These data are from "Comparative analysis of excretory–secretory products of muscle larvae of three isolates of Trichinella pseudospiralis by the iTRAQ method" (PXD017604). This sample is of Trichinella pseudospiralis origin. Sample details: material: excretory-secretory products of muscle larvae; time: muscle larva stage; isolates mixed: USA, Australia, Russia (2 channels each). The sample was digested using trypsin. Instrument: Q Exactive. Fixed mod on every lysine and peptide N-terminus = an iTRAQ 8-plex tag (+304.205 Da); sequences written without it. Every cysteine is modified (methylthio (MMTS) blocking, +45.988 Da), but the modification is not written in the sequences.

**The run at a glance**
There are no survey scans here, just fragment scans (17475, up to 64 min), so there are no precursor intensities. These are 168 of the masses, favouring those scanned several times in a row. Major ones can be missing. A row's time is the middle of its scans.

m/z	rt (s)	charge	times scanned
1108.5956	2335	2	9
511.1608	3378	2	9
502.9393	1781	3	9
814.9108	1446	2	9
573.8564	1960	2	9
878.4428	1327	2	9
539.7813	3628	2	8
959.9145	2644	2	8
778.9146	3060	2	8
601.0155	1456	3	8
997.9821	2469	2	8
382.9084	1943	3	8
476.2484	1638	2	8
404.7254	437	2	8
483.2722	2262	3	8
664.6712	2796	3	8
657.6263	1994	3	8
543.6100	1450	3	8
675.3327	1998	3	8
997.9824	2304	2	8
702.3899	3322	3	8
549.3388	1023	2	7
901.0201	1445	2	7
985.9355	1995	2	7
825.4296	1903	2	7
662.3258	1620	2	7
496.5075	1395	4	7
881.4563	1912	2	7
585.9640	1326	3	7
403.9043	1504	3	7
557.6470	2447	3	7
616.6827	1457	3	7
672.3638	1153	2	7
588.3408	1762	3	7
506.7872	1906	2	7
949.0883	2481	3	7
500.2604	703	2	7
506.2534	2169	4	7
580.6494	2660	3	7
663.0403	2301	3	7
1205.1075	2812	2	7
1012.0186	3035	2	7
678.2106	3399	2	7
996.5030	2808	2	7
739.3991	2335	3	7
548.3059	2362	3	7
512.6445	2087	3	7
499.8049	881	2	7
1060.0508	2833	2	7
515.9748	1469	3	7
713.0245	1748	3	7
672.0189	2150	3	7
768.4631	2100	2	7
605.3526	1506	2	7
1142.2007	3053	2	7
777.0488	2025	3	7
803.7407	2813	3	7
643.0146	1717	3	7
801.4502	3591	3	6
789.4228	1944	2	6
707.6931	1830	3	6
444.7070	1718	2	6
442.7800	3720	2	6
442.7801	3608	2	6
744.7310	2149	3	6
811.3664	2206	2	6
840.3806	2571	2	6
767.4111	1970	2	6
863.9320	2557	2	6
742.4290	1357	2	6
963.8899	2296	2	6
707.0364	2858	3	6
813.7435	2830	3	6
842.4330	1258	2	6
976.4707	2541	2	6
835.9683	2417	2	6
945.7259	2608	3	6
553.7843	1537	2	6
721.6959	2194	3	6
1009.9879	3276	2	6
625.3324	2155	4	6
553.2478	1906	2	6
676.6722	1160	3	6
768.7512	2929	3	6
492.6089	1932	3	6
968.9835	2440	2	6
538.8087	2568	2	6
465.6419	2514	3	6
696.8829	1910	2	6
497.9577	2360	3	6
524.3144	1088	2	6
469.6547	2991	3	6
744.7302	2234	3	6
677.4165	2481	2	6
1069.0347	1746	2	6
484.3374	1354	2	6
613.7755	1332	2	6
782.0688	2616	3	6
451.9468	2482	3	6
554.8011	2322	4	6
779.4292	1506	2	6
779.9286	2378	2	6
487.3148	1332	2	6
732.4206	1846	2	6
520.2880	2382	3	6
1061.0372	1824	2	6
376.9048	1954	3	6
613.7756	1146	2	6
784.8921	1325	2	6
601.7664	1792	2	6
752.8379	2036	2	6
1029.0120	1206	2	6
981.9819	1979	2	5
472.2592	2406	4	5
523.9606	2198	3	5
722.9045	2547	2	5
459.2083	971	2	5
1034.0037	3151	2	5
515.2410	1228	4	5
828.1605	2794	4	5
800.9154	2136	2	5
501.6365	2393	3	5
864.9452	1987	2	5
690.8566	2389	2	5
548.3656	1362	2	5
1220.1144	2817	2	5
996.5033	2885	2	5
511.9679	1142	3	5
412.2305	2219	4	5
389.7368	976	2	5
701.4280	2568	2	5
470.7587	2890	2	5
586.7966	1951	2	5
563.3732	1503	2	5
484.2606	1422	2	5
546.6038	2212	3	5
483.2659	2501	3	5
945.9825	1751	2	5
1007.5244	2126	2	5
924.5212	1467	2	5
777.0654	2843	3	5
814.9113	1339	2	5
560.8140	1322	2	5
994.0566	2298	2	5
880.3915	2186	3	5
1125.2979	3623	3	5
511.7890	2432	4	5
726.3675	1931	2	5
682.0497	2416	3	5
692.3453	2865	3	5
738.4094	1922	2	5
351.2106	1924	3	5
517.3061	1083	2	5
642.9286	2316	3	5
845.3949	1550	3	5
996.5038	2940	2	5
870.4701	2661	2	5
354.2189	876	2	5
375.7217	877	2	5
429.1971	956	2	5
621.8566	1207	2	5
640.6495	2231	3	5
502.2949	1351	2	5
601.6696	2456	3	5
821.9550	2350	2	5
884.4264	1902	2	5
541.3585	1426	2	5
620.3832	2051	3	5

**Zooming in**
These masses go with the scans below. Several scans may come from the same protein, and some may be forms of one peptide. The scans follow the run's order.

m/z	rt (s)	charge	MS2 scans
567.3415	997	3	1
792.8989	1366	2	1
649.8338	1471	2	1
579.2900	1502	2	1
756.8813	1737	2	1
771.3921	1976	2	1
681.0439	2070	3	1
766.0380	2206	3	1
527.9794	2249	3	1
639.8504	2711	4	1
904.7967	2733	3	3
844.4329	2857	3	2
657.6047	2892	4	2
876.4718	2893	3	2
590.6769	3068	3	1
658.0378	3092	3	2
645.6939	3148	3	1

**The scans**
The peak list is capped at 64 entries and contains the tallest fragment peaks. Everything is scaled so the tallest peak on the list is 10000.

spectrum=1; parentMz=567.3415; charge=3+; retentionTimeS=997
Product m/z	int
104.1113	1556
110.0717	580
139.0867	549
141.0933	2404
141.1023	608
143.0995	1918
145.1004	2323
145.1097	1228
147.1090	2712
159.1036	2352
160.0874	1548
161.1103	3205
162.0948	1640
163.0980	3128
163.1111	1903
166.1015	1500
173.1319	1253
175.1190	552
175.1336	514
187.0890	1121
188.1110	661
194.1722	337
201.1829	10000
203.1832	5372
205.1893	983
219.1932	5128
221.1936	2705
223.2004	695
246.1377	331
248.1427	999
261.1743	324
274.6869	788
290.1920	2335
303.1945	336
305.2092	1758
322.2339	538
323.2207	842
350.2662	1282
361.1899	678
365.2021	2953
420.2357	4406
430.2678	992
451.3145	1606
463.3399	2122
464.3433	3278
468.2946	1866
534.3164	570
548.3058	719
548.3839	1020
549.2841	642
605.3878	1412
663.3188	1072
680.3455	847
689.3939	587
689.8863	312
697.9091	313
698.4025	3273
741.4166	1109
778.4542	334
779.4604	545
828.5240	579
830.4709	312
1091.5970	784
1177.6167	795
Ion assignments: 274.6869 (y2++), 303.1945 (y3++), 305.2092 (tag ion), 420.2357 (b1), 451.3145 (y1), 548.3058 (b4++), 605.3878 (y3), 663.3188 (b3)
Likeliest peptide: DENKGPK
ID confidence: probable

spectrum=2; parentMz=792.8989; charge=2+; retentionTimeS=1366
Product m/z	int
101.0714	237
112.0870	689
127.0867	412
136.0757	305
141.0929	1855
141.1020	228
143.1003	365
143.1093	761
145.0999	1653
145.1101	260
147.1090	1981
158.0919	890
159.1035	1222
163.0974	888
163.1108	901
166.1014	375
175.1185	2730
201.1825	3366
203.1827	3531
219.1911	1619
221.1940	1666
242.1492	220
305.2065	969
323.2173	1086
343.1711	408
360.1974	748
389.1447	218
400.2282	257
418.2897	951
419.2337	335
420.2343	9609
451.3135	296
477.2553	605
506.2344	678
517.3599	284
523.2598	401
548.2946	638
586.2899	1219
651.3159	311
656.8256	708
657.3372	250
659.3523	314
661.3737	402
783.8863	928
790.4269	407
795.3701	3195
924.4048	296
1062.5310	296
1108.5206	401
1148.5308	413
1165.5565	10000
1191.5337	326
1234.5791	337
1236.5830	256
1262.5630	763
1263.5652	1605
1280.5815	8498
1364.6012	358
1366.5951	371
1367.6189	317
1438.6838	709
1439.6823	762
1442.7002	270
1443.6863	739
Ion assignments: 101.0714 (imm(Q)), 112.0870 (imm(R-NH3)), 136.0757 (imm(Y)), 158.0919 (y1-NH3), 175.1185 (y1), 242.1492 (int(GAL)), 343.1711 (y4-NH3), 360.1974 (y4), 420.2343 (b1), 477.2553 (b2), 506.2344 (y5-NH3), 523.2598 (y5), 548.2946 (b3), 651.3159 (y6), 661.3737 (b4), 783.8863 (p-H2O++), 790.4269 (b5), 795.3701 (y8), 924.4048 (y9), 1062.5310 (b8), 1108.5206 (y11), 1148.5308 (y12-NH3), 1165.5565 (y12)
Likeliest peptide: N[Deamidated]GALEGSQYGGAR
ID confidence: confident

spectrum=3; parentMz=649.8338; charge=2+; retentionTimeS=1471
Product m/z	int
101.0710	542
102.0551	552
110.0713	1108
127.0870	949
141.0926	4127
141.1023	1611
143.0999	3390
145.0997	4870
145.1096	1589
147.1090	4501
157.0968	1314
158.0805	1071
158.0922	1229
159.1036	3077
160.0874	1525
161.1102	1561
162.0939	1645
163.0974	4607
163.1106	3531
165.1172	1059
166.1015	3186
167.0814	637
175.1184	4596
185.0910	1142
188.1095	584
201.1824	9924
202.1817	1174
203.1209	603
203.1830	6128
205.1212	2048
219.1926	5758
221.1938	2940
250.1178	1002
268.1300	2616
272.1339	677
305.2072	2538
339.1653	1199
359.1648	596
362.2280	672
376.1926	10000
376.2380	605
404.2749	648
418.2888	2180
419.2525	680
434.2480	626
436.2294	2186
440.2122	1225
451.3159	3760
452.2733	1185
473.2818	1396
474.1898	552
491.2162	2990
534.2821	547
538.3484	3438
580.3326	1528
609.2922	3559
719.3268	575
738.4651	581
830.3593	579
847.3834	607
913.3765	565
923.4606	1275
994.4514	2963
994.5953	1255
Ion assignments: 101.0710 (imm(Q)), 102.0551 (imm(E)), 158.0922 (y1-NH3), 175.1184 (y1), 272.1339 (y2-NH3), 305.2072 (tag ion), 359.1648 (y3-NH3), 376.1926 (y3), 452.2733 (b1), 474.1898 (y4-NH3), 491.2162 (y4), 580.3326 (b2), 719.3268 (y6), 830.3593 (y7-NH3), 847.3834 (y7), 923.4606 (b5)
Likeliest peptide: FQVEN[Deamidated]SNR
ID confidence: confident

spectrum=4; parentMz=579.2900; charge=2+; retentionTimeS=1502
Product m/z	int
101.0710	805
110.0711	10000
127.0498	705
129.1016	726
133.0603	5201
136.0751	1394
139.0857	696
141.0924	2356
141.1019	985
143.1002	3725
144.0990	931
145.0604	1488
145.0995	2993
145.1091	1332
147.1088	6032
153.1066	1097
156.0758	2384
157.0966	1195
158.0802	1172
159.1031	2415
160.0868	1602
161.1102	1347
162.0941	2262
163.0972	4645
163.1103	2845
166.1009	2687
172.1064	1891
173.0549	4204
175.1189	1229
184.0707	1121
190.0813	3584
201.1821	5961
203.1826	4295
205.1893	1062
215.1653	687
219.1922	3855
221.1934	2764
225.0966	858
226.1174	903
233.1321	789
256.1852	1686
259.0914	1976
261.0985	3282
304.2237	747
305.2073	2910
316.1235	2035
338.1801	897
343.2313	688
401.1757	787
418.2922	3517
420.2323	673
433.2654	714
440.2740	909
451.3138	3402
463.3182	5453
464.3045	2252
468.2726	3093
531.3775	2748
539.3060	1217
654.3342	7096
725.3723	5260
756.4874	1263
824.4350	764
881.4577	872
Ion assignments: 133.0603 (y1), 136.0751 (imm(Y)), 173.0549 (y2-NH3), 190.0813 (y2), 316.1235 (y4-H2O), 440.2740 (a1), 468.2726 (b1), 539.3060 (b2), 654.3342 (b3), 725.3723 (b4), 824.4350 (b5), 881.4577 (b6)
Likeliest peptide: YADAVGSGN
ID confidence: confident

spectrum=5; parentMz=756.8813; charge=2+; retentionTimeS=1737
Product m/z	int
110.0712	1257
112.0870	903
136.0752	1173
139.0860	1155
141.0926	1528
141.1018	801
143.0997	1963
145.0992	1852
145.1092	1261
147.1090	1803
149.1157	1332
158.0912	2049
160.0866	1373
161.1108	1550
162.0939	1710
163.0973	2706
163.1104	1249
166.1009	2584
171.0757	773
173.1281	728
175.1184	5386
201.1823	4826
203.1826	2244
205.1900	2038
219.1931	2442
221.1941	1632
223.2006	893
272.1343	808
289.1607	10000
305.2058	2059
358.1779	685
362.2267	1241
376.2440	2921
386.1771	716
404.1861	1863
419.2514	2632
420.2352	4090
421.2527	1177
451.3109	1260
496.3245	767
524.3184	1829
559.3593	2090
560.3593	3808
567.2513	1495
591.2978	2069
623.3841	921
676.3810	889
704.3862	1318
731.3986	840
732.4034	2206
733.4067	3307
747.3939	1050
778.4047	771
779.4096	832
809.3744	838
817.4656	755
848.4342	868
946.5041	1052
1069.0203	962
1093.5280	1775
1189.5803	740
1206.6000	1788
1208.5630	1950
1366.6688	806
Ion assignments: 112.0870 (imm(R-NH3)), 136.0752 (imm(Y)), 158.0912 (y1-NH3), 175.1184 (y1), 272.1343 (y3-NH3), 289.1607 (y3), 386.1771 (y4-H2O), 404.1861 (y4), 420.2352 (b1), 567.2513 (y5), 591.2978 (b3), 704.3862 (b4), 809.3744 (y7), 817.4656 (b5), 946.5041 (b6), 1093.5280 (y10), 1206.6000 (b8-H2O)
Likeliest peptide: DGNIIEYN[Deamidated]GGR
ID confidence: confident

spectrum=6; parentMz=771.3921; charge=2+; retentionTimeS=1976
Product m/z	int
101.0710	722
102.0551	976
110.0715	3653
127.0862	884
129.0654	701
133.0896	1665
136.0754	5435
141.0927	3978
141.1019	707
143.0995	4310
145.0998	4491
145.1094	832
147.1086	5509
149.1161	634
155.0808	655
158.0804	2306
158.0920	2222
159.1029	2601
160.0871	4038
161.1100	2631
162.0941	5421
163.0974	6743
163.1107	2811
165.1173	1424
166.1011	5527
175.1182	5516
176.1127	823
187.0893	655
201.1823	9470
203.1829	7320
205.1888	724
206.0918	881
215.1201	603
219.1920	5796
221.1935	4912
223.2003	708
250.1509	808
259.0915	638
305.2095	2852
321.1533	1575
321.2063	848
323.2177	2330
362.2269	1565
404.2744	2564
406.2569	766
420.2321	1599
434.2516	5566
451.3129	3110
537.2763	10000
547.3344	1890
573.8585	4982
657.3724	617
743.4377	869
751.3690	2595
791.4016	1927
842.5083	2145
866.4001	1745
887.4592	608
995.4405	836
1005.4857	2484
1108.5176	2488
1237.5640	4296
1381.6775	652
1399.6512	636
Ion assignments: 102.0551 (imm(E)), 136.0754 (imm(Y)), 158.0920 (y1-NH3), 175.1182 (y1), 305.2095 (tag ion), 321.1533 (y2-NH3), 406.2569 (a1), 434.2516 (b1), 537.2763 (y5), 547.3344 (b2), 751.3690 (y7), 791.4016 (b4), 866.4001 (y8), 995.4405 (y9), 1005.4857 (b6), 1108.5176 (y10)
Likeliest peptide: ELEDVDAGAYR
ID confidence: confident

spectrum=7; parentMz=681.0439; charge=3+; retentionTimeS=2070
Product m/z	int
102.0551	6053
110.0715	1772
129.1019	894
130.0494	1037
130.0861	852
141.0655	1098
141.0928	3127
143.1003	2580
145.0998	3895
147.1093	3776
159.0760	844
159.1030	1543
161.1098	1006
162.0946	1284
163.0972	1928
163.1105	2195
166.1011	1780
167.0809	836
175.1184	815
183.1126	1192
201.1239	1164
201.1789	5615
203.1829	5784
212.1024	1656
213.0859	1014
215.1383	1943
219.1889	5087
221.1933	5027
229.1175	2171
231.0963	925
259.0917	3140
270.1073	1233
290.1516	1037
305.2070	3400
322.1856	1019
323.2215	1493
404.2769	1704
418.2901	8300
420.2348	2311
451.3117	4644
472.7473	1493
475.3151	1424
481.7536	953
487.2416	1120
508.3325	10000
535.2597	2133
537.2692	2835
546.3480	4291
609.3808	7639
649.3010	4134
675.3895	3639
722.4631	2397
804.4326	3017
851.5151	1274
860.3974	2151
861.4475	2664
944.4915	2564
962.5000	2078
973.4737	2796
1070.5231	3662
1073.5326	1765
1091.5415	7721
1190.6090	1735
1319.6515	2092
Ion assignments: 102.0551 (imm(E)), 305.2070 (tag ion), 418.2901 (b1), 451.3117 (y1), 508.3325 (y2), 546.3480 (b2), 609.3808 (y3), 675.3895 (b3), 722.4631 (y4), 804.4326 (b4), 861.4475 (b5), 944.4915 (b6-H2O), 962.5000 (b6), 1073.5326 (b7-H2O), 1091.5415 (b7), 1190.6090 (b8), 1319.6515 (b9)
Likeliest peptide: IQEEGTEVELTGK
ID confidence: confident

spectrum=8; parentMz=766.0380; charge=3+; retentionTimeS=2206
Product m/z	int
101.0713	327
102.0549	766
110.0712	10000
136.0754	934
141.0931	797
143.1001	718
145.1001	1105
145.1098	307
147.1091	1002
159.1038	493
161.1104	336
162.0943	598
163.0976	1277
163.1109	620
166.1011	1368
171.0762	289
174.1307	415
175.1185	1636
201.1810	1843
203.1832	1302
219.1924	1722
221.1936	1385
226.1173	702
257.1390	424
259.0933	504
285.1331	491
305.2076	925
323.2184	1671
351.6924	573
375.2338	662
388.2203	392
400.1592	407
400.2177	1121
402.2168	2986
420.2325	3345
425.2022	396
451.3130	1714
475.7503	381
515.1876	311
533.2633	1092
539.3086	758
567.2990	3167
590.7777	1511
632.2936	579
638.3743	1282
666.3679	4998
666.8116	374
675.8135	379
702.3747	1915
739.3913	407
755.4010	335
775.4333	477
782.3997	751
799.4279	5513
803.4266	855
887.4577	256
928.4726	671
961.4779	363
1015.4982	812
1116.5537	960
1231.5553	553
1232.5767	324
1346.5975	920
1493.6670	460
Ion assignments: 102.0549 (imm(E)), 110.0712 (imm(H)), 175.1185 (y1), 257.1390 (int(HF-CO)), 285.1331 (int(HF)), 351.6924 (y6++), 375.2338 (y3), 400.1592 (int(HFD)), 400.2177 (y7++), 402.2168 (b4++), 420.2325 (b1), 425.2022 (int(EPPT)), 475.7503 (b5++), 515.1876 (int(HFDD)), 533.2633 (b6++), 539.3086 (a2), 567.2990 (b2), 590.7777 (b7++), 632.2936 (b8-H2O++), 638.3743 (a3), 666.3679 (b3), 675.8135 (b9-H2O++), 702.3747 (y6), 775.4333 (a4), 782.3997 (y7-NH3), 799.4279 (y7), 803.4266 (b4), 928.4726 (y8), 1015.4982 (y9), 1116.5537 (y10), 1231.5553 (y11), 1346.5975 (y12), 1493.6670 (y13)
Likeliest peptide: DFVHFDDTSEPPTETVR
ID confidence: confident

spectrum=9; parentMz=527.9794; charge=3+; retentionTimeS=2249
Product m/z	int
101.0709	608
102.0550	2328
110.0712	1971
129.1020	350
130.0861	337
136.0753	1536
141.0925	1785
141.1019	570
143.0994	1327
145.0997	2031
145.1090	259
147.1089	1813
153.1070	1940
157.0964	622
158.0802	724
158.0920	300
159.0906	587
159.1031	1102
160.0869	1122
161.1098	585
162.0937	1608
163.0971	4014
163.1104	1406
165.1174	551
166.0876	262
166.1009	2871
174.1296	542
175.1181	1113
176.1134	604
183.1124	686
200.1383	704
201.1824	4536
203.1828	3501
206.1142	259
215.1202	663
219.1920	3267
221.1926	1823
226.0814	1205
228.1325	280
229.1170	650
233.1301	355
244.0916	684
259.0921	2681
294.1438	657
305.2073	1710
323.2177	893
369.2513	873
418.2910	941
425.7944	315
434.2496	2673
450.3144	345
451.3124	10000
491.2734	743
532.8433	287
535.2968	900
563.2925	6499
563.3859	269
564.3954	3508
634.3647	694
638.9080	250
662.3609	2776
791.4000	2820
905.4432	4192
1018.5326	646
Ion assignments: 102.0550 (imm(E)), 305.2073 (tag ion), 434.2496 (b1), 451.3124 (y1), 535.2968 (a2), 563.2925 (b2), 564.3954 (y2), 634.3647 (a3), 662.3609 (b3), 791.4000 (b4), 905.4432 (b5), 1018.5326 (b6)
Likeliest peptide: EEVENLIK
ID confidence: confident

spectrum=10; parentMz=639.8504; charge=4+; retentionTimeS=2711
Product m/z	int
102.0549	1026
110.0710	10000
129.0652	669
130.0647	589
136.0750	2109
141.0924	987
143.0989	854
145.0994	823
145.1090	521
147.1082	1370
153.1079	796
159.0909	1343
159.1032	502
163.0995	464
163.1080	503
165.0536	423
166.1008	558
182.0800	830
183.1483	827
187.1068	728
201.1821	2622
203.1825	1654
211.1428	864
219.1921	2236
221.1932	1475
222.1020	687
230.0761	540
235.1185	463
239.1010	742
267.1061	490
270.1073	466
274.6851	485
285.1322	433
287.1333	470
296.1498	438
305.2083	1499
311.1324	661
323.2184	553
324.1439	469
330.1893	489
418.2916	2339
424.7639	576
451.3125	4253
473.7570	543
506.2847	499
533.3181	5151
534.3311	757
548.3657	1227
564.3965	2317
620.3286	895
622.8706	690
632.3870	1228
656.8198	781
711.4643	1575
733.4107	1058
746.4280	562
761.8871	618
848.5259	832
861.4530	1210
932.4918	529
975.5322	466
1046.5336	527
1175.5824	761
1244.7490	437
Ion assignments: 102.0549 (imm(E)), 110.0710 (imm(H)), 159.0909 (imm(W)), 183.1483 (int(PL-CO)), 211.1428 (int(PL)), 230.0761 (int(ND)), 235.1185 (int(HP)), 267.1061 (int(EH)), 285.1322 (int(HF)), 296.1498 (int(WH-CO)), 305.2083 (tag ion), 324.1439 (int(WH)), 418.2916 (b1), 424.7639 (y4++), 451.3125 (y1), 533.3181 (b2), 564.3965 (y2), 622.8706 (y7++), 632.3870 (b3), 656.8198 (b9++), 711.4643 (y3), 746.4280 (b4), 761.8871 (b11++), 848.5259 (y4), 861.4530 (b5), 932.4918 (b6), 1046.5336 (b7), 1175.5824 (b8)
Likeliest peptide: IDVNDANEHPLWHFLK
ID confidence: confident

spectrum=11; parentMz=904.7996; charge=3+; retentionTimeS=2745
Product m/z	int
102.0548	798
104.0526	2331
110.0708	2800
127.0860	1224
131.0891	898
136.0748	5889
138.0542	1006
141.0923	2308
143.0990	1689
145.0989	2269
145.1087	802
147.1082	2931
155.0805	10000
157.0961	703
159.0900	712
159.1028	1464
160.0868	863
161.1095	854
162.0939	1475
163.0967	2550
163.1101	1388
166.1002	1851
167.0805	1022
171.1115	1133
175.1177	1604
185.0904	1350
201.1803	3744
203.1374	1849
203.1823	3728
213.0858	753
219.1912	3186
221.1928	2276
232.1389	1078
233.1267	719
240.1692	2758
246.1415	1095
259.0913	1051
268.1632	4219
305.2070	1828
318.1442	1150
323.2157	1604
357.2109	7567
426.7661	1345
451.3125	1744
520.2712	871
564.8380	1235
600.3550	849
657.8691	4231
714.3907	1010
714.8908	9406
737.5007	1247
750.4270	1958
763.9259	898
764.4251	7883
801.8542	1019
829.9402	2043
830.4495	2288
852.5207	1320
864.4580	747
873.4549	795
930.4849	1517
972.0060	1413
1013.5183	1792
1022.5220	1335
Ion assignments: 564.8380 (y8++), 600.3550 (y9++), 714.3907 (y11++), 763.9259 (y12++)
Likeliest peptide: DAGQFICTVNNASGKLTATF
ID confidence: possible

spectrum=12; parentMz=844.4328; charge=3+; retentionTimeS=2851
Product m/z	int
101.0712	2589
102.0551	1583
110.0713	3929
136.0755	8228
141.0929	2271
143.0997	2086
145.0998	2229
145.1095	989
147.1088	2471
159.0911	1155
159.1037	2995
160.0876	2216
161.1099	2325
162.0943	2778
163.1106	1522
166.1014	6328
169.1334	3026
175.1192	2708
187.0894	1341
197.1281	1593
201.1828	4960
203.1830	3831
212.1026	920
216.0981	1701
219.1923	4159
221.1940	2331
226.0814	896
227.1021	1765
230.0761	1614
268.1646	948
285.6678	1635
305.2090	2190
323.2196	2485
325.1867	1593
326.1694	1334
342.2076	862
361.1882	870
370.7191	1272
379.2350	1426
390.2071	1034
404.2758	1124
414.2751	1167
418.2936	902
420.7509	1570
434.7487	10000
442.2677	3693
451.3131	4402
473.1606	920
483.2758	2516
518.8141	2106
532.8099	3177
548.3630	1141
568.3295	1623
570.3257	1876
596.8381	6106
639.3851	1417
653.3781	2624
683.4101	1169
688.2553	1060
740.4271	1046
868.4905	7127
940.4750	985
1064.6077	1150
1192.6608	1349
Ion assignments: 101.0712 (imm(Q)), 102.0551 (imm(E)), 110.0713 (imm(H)), 136.0755 (imm(Y)), 169.1334 (int(PV-CO)), 197.1281 (int(PV)), 216.0981 (int(SQ)), 227.1021 (y2-H2O), 230.0761 (int(ND)), 268.1646 (int(PVA)), 285.6678 (b2++), 305.2090 (tag ion), 325.1867 (int(QPV)), 342.2076 (b3++), 370.7191 (b4++), 414.2751 (a1), 434.7487 (b5++), 442.2677 (b1), 473.1606 (int(NDNE)), 483.2758 (b6++), 532.8099 (b7++), 568.3295 (b8++), 570.3257 (b2), 596.8381 (b9++), 653.3781 (b10++), 683.4101 (b3), 740.4271 (b4), 868.4905 (b5), 1064.6077 (b7), 1192.6608 (b9)
Likeliest peptide: HQLGQPVAGLYFISQNDNEP
ID confidence: confident

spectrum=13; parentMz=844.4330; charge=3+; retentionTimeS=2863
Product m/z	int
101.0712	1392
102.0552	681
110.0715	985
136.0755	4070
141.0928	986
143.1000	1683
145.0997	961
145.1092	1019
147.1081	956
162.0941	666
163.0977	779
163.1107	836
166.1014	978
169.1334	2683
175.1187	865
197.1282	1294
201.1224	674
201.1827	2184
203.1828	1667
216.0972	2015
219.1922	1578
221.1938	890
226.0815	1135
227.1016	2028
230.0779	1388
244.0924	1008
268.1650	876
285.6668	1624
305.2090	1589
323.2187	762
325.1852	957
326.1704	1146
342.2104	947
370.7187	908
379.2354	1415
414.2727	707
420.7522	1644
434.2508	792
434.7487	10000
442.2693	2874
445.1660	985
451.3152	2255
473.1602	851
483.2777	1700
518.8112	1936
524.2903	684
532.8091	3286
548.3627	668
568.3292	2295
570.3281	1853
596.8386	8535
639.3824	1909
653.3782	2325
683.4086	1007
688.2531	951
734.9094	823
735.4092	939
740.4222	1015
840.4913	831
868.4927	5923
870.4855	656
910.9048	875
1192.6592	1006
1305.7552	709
The same precursor as scan 12 and at about the same time. Recurring here: scan 12's b5, b5++, b6++, b7++, b8++, b9, b9++ and b10++.
Ion assignments: 101.0712 (imm(Q)), 102.0552 (imm(E)), 110.0715 (imm(H)), 136.0755 (imm(Y)), 169.1334 (int(PV-CO)), 197.1282 (int(PV)), 201.1224 (int(IS)), 216.0972 (int(SQ)), 226.0815 (int(NE-H2O)), 227.1016 (y2-H2O), 230.0779 (int(ND)), 244.0924 (int(NE)), 268.1650 (int(PVA)), 285.6668 (b2++), 305.2090 (tag ion), 325.1852 (int(QPV)), 342.2104 (b3++), 370.7187 (b4++), 414.2727 (a1), 434.7487 (b5++), 442.2693 (b1), 445.1660 (int(SQND)), 473.1602 (int(NDNE)), 483.2777 (b6++), 524.2903 (b7-NH3++), 532.8091 (b7++), 568.3292 (b8++), 570.3281 (b2), 596.8386 (b9++), 653.3782 (b10++), 683.4086 (b3), 734.9094 (b11++), 735.4092 (b11++ isotope), 740.4222 (b4), 840.4913 (a5), 868.4927 (b5), 1192.6592 (b9), 1305.7552 (b10)
Likeliest peptide: HQLGQPVAGLYFISQNDNEP
ID confidence: confident

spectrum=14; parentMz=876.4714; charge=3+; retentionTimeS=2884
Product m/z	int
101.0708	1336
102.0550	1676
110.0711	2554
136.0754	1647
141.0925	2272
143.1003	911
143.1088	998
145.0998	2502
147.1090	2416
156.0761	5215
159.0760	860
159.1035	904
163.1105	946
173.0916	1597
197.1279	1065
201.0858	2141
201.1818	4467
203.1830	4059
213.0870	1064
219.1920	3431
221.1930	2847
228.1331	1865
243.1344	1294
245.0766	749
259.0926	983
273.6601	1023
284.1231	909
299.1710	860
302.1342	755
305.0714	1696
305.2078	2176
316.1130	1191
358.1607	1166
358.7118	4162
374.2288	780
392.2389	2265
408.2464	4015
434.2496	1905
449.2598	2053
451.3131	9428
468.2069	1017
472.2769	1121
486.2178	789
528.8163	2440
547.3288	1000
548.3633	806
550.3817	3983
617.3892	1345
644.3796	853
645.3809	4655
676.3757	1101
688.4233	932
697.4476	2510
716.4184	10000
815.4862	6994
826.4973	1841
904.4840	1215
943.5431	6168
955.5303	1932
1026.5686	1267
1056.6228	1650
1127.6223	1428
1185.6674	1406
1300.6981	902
Ion assignments: 101.0708 (imm(Q)), 102.0550 (imm(E)), 173.0916 (int(TA)), 197.1279 (int(PV)), 201.0858 (int(AE)), 228.1331 (int(VQ)), 245.0766 (int(ED)), 259.0926 (int(EE)), 284.1231 (int(AET-H2O)), 299.1710 (int(AVQ)), 302.1342 (int(AET)), 305.2078 (tag ion), 316.1130 (int(EDA)), 358.1607 (int(LED)), 392.2389 (b1), 449.2598 (b2), 451.3131 (y1), 486.2178 (int(QLED)), 550.3817 (y2), 617.3892 (a4), 645.3809 (b4), 688.4233 (a5), 697.4476 (y3), 716.4184 (b5), 815.4862 (b6), 826.4973 (y4), 943.5431 (b7), 955.5303 (y5), 1026.5686 (y6), 1056.6228 (b8), 1127.6223 (y7), 1185.6674 (b9), 1300.6981 (b10)
Likeliest peptide: SGPVAVQLEDAETAEEFVK
ID confidence: confident

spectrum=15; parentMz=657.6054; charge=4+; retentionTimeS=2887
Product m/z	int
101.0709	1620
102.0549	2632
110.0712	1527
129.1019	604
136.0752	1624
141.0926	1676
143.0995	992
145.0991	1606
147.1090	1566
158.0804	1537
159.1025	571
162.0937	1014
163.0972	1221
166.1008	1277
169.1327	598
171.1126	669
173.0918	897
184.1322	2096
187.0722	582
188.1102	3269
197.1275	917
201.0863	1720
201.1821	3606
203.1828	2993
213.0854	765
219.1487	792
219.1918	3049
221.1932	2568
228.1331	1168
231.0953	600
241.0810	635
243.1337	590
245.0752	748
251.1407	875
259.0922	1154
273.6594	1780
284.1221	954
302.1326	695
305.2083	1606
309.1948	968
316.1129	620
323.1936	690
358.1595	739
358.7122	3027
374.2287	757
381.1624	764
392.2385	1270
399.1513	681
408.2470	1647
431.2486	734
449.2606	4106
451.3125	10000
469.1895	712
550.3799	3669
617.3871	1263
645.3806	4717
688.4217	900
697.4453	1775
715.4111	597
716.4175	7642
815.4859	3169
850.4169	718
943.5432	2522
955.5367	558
The same neutral mass as scan 14, at another charge and at about the same time. The peaks in common include scan 14's b4, b5, b6, b7, y1, y2, y3 and y5.
Ion assignments: 101.0709 (imm(Q)), 102.0549 (imm(E)), 284.1221 (int(AET-H2O)), 302.1326 (int(AET)), 305.2083 (tag ion), 316.1129 (int(EDA)), 358.1595 (int(LED)), 392.2385 (b1), 431.2486 (b2-H2O), 449.2606 (b2), 451.3125 (y1), 550.3799 (y2), 617.3871 (a4), 645.3806 (b4), 688.4217 (a5), 697.4453 (y3), 716.4175 (b5), 815.4859 (b6), 943.5432 (b7), 955.5367 (y5)
Likeliest peptide: SGPVAVQLEDAETAEEFVK
ID confidence: confident

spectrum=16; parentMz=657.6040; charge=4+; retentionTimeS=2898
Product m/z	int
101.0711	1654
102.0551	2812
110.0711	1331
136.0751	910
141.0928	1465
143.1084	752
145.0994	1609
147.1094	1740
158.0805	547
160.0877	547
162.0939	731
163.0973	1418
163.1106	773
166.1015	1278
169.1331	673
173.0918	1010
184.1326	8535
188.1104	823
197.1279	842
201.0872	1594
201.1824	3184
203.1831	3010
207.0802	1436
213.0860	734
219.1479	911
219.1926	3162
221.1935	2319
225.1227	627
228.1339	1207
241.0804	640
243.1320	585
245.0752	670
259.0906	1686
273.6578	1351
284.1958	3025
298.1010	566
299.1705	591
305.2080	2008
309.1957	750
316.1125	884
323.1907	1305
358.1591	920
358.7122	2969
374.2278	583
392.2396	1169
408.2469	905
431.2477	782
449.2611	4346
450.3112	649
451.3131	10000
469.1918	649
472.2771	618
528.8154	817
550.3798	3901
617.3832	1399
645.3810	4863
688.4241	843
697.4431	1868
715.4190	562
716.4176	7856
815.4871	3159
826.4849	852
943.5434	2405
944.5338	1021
Same neutral mass as scan 14, in a different charge state and at about the same time. Shared peaks include that scan's b4, b5, b6, b7, y1, y2, y3 and y4.
Ion assignments: 101.0711 (imm(Q)), 102.0551 (imm(E)), 298.1010 (int(EDA-H2O)), 299.1705 (int(AVQ)), 305.2080 (tag ion), 316.1125 (int(EDA)), 358.1591 (int(LED)), 392.2396 (b1), 431.2477 (b2-H2O), 449.2611 (b2), 451.3131 (y1), 550.3798 (y2), 617.3832 (a4), 645.3810 (b4), 688.4241 (a5), 697.4431 (y3), 716.4176 (b5), 815.4871 (b6), 826.4849 (y4), 943.5434 (b7)
Likeliest peptide: SGPVAVQLEDAETAEEFVK
ID confidence: confident

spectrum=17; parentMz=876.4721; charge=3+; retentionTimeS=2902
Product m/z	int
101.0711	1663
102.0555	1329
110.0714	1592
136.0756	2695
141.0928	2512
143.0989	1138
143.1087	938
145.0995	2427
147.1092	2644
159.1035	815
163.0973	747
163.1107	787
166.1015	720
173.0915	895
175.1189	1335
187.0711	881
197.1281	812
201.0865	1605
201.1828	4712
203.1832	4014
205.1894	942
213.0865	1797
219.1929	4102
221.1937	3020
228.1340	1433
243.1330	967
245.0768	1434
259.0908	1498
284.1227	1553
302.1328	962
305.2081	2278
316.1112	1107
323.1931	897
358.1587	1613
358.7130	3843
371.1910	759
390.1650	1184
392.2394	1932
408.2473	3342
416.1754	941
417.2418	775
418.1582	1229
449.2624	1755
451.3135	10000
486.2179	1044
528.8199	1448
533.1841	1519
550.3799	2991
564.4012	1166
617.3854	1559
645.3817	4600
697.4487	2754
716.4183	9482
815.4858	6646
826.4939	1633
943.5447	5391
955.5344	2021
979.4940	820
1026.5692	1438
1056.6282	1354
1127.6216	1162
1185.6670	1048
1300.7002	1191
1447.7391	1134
Same neutral mass as scan 15, in a different charge state and at about the same time. Shared peaks include that scan's b4, b5, b6, b7, y1, y2, y3 and y5.
Ion assignments: 101.0711 (imm(Q)), 102.0555 (imm(E)), 173.0915 (int(TA)), 187.0711 (int(DA)), 197.1281 (int(PV)), 201.0865 (int(AE)), 228.1340 (int(VQ)), 243.1330 (int(LE)), 245.0768 (int(ED)), 259.0908 (int(EE)), 284.1227 (int(AET-H2O)), 302.1328 (int(AET)), 305.2081 (tag ion), 316.1112 (int(EDA)), 358.1587 (int(LED)), 371.1910 (int(QLE)), 392.2394 (b1), 449.2624 (b2), 451.3135 (y1), 486.2179 (int(QLED)), 550.3799 (y2), 617.3854 (a4), 645.3817 (b4), 697.4487 (y3), 716.4183 (b5), 815.4858 (b6), 826.4939 (y4), 943.5447 (b7), 955.5344 (y5), 1026.5692 (y6), 1056.6282 (b8), 1127.6216 (y7), 1185.6670 (b9), 1300.7002 (b10)
Likeliest peptide: SGPVAVQLEDAETAEEFVK
ID confidence: confident

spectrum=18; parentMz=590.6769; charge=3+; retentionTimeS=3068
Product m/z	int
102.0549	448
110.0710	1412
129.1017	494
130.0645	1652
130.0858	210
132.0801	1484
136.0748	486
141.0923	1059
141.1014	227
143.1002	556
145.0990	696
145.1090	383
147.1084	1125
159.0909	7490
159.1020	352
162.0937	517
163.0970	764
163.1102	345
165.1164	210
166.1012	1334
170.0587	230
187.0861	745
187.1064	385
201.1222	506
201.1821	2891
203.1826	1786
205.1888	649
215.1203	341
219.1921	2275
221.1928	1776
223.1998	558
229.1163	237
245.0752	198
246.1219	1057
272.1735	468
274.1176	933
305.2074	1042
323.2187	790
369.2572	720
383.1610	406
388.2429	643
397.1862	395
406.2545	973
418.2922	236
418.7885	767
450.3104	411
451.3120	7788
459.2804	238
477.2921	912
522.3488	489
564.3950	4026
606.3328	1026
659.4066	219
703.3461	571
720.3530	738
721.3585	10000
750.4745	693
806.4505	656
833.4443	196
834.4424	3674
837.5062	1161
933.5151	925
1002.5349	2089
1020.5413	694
Ion assignments: 102.0549 (imm(E)), 159.0909 (imm(W)), 187.1064 (int(VS)), 201.1222 (int(DI-CO)), 229.1163 (int(DI)), 245.0752 (int(ED)), 246.1219 (int(SW-CO)), 274.1176 (int(SW)), 305.2074 (tag ion), 406.2545 (b1), 451.3120 (y1), 459.2804 (b2-H2O), 477.2921 (b2), 564.3950 (y2), 606.3328 (b3), 703.3461 (b4-H2O), 721.3585 (b4), 750.4745 (y3), 806.4505 (a5), 834.4424 (b5), 837.5062 (y4), 933.5151 (b6), 1002.5349 (b7-H2O), 1020.5413 (b7)
Likeliest peptide: TAEDIVSWLK
ID confidence: confident

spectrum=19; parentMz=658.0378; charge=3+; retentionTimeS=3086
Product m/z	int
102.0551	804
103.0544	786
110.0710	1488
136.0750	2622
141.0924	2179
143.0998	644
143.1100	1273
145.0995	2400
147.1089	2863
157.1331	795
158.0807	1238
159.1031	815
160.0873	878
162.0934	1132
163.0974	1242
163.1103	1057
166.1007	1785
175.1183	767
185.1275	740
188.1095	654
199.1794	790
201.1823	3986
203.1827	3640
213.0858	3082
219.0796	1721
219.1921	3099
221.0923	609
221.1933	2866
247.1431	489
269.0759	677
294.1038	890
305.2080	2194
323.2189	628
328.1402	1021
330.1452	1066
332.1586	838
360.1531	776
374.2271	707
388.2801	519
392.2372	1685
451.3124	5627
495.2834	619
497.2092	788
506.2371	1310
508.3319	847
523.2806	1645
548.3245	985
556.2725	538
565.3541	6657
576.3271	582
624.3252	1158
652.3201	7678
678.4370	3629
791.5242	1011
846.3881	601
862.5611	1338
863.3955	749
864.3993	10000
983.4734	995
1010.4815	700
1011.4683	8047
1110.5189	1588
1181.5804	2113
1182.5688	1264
Ion assignments: 102.0551 (imm(E)), 157.1331 (int(AL-CO)), 185.1275 (int(AL)), 213.0858 (int(PD)), 247.1431 (int(FV)), 305.2080 (tag ion), 360.1531 (int(PDF)), 392.2372 (b1), 451.3124 (y1), 495.2834 (a2), 523.2806 (b2), 548.3245 (y2-NH3), 565.3541 (y2), 624.3252 (a3), 652.3201 (b3), 678.4370 (y3), 791.5242 (y4), 846.3881 (b5-H2O), 862.5611 (y5), 864.3993 (b5), 983.4734 (a6), 1011.4683 (b6), 1110.5189 (b7), 1181.5804 (b8)
Likeliest peptide: SMEPDFVALLNK
ID confidence: confident

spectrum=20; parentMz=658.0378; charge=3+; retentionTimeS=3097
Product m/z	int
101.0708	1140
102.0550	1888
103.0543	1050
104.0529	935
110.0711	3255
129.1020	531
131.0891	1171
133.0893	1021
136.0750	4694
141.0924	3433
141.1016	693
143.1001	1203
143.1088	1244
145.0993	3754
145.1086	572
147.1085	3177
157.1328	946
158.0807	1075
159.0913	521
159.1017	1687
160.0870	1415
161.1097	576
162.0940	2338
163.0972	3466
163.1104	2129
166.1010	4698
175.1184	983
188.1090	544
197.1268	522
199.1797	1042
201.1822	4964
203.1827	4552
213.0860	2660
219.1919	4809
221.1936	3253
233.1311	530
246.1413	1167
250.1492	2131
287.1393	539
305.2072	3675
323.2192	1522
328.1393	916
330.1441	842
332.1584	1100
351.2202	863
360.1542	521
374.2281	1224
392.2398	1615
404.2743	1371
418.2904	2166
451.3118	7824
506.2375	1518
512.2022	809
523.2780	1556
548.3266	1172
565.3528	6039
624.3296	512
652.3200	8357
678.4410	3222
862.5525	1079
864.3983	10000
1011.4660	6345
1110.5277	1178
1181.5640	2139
Same precursor as scan 19 and at about the same time. Recurring here: that scan's b5, b6, b7, b8, y1, y2, y3 and y5.
Ion assignments: 102.0550 (imm(E)), 104.0529 (imm(M)), 305.2072 (tag ion), 392.2398 (b1), 451.3118 (y1), 523.2780 (b2), 548.3266 (y2-NH3), 565.3528 (y2), 624.3296 (a3), 652.3200 (b3), 678.4410 (y3), 862.5525 (y5), 864.3983 (b5), 1011.4660 (b6), 1110.5277 (b7), 1181.5640 (b8)
Likeliest peptide: SMEPDFVALLNK
ID confidence: confident

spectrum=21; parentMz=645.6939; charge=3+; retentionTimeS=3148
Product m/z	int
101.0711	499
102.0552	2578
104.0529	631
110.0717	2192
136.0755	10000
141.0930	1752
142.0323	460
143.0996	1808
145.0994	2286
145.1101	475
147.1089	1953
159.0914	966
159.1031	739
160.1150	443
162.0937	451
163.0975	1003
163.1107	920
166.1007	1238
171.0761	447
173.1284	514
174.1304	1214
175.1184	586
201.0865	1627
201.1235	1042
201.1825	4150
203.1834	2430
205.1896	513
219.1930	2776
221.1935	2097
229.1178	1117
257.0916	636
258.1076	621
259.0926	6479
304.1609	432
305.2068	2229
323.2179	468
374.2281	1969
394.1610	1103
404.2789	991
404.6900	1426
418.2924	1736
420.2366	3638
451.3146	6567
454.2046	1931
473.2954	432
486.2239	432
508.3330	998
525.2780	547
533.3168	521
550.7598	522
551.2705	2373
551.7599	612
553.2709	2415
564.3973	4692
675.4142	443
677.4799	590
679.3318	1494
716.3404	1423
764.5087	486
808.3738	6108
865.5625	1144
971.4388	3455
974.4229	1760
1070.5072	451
Ion assignments: 101.0711 (imm(Q)), 102.0552 (imm(E)), 104.0529 (imm(M)), 136.0755 (imm(Y)), 420.2366 (b1), 451.3146 (y1), 551.2705 (b2), 564.3973 (y2), 677.4799 (y3), 679.3318 (b3), 764.5087 (y4), 808.3738 (b4), 865.5625 (y5), 971.4388 (b5), 1070.5072 (b6)
Likeliest peptide: N[Deamidated]MQEYVTSLLK
ID confidence: confident

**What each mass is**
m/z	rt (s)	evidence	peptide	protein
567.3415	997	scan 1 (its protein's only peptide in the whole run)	DENKGPK	Ppib (rests on one peptide)
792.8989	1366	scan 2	N[Deamidated]GALEGSQYGGAR	pdi-2
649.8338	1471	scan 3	FQVEN[Deamidated]SNR	A2M of Bos taurus, a contaminant
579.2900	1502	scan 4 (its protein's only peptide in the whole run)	YADAVGSGN	Sod2 (rests on one peptide)
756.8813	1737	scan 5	DGNIIEYN[Deamidated]GGR	pdi-2
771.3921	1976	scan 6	ELEDVDAGAYR	dim-1
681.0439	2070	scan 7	IQEEGTEVELTGK	A2M of Bos taurus, a contaminant
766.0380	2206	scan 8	DFVHFDDTSEPPTETVR	A2M of Bos taurus, a contaminant
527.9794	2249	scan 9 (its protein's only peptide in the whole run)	EEVENLIK	Psma5 (rests on one peptide)
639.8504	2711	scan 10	IDVNDANEHPLWHFLK	GPX1
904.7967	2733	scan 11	DAGQFICTVNNASGKLTATF (only a guess)	dim-1, if the peptide is right
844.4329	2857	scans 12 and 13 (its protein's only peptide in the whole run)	HQLGQPVAGLYFISQNDNEP	OV16 (rests on one peptide)
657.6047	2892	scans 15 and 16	SGPVAVQLEDAETAEEFVK	pdi-2
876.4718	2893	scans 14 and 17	SGPVAVQLEDAETAEEFVK	pdi-2
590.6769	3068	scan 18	TAEDIVSWLK	pdi-2
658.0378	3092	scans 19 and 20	SMEPDFVALLNK	GPX1
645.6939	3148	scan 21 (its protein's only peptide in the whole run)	N[Deamidated]MQEYVTSLLK	Translationally-controlled tumor protein homolog (Q2L875) (rests on one peptide)

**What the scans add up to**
- Scans 2, 5, 14, 15, 16, 17 and 18: 4 peptides of Protein disulfide-isomerase (pdi-2, A0A0V1IVF8). These scans cover residues 128-148, 151-169 and 465-477 of its 514 residues.
- Scans 3, 7 and 8: 3 peptides of Alpha-2-macroglobulin (A2M, Q7SIH1, Bos taurus), a common contaminant. These scans cover residues 326-338, 718-734 and 1327-1334 of its 1510 residues.
- Scans 10, 19 and 20: 2 peptides of Glutathione peroxidase (GPX1, A0A0V0YNT4). These scans cover residues 352-367 and 405-416 of its 419 residues.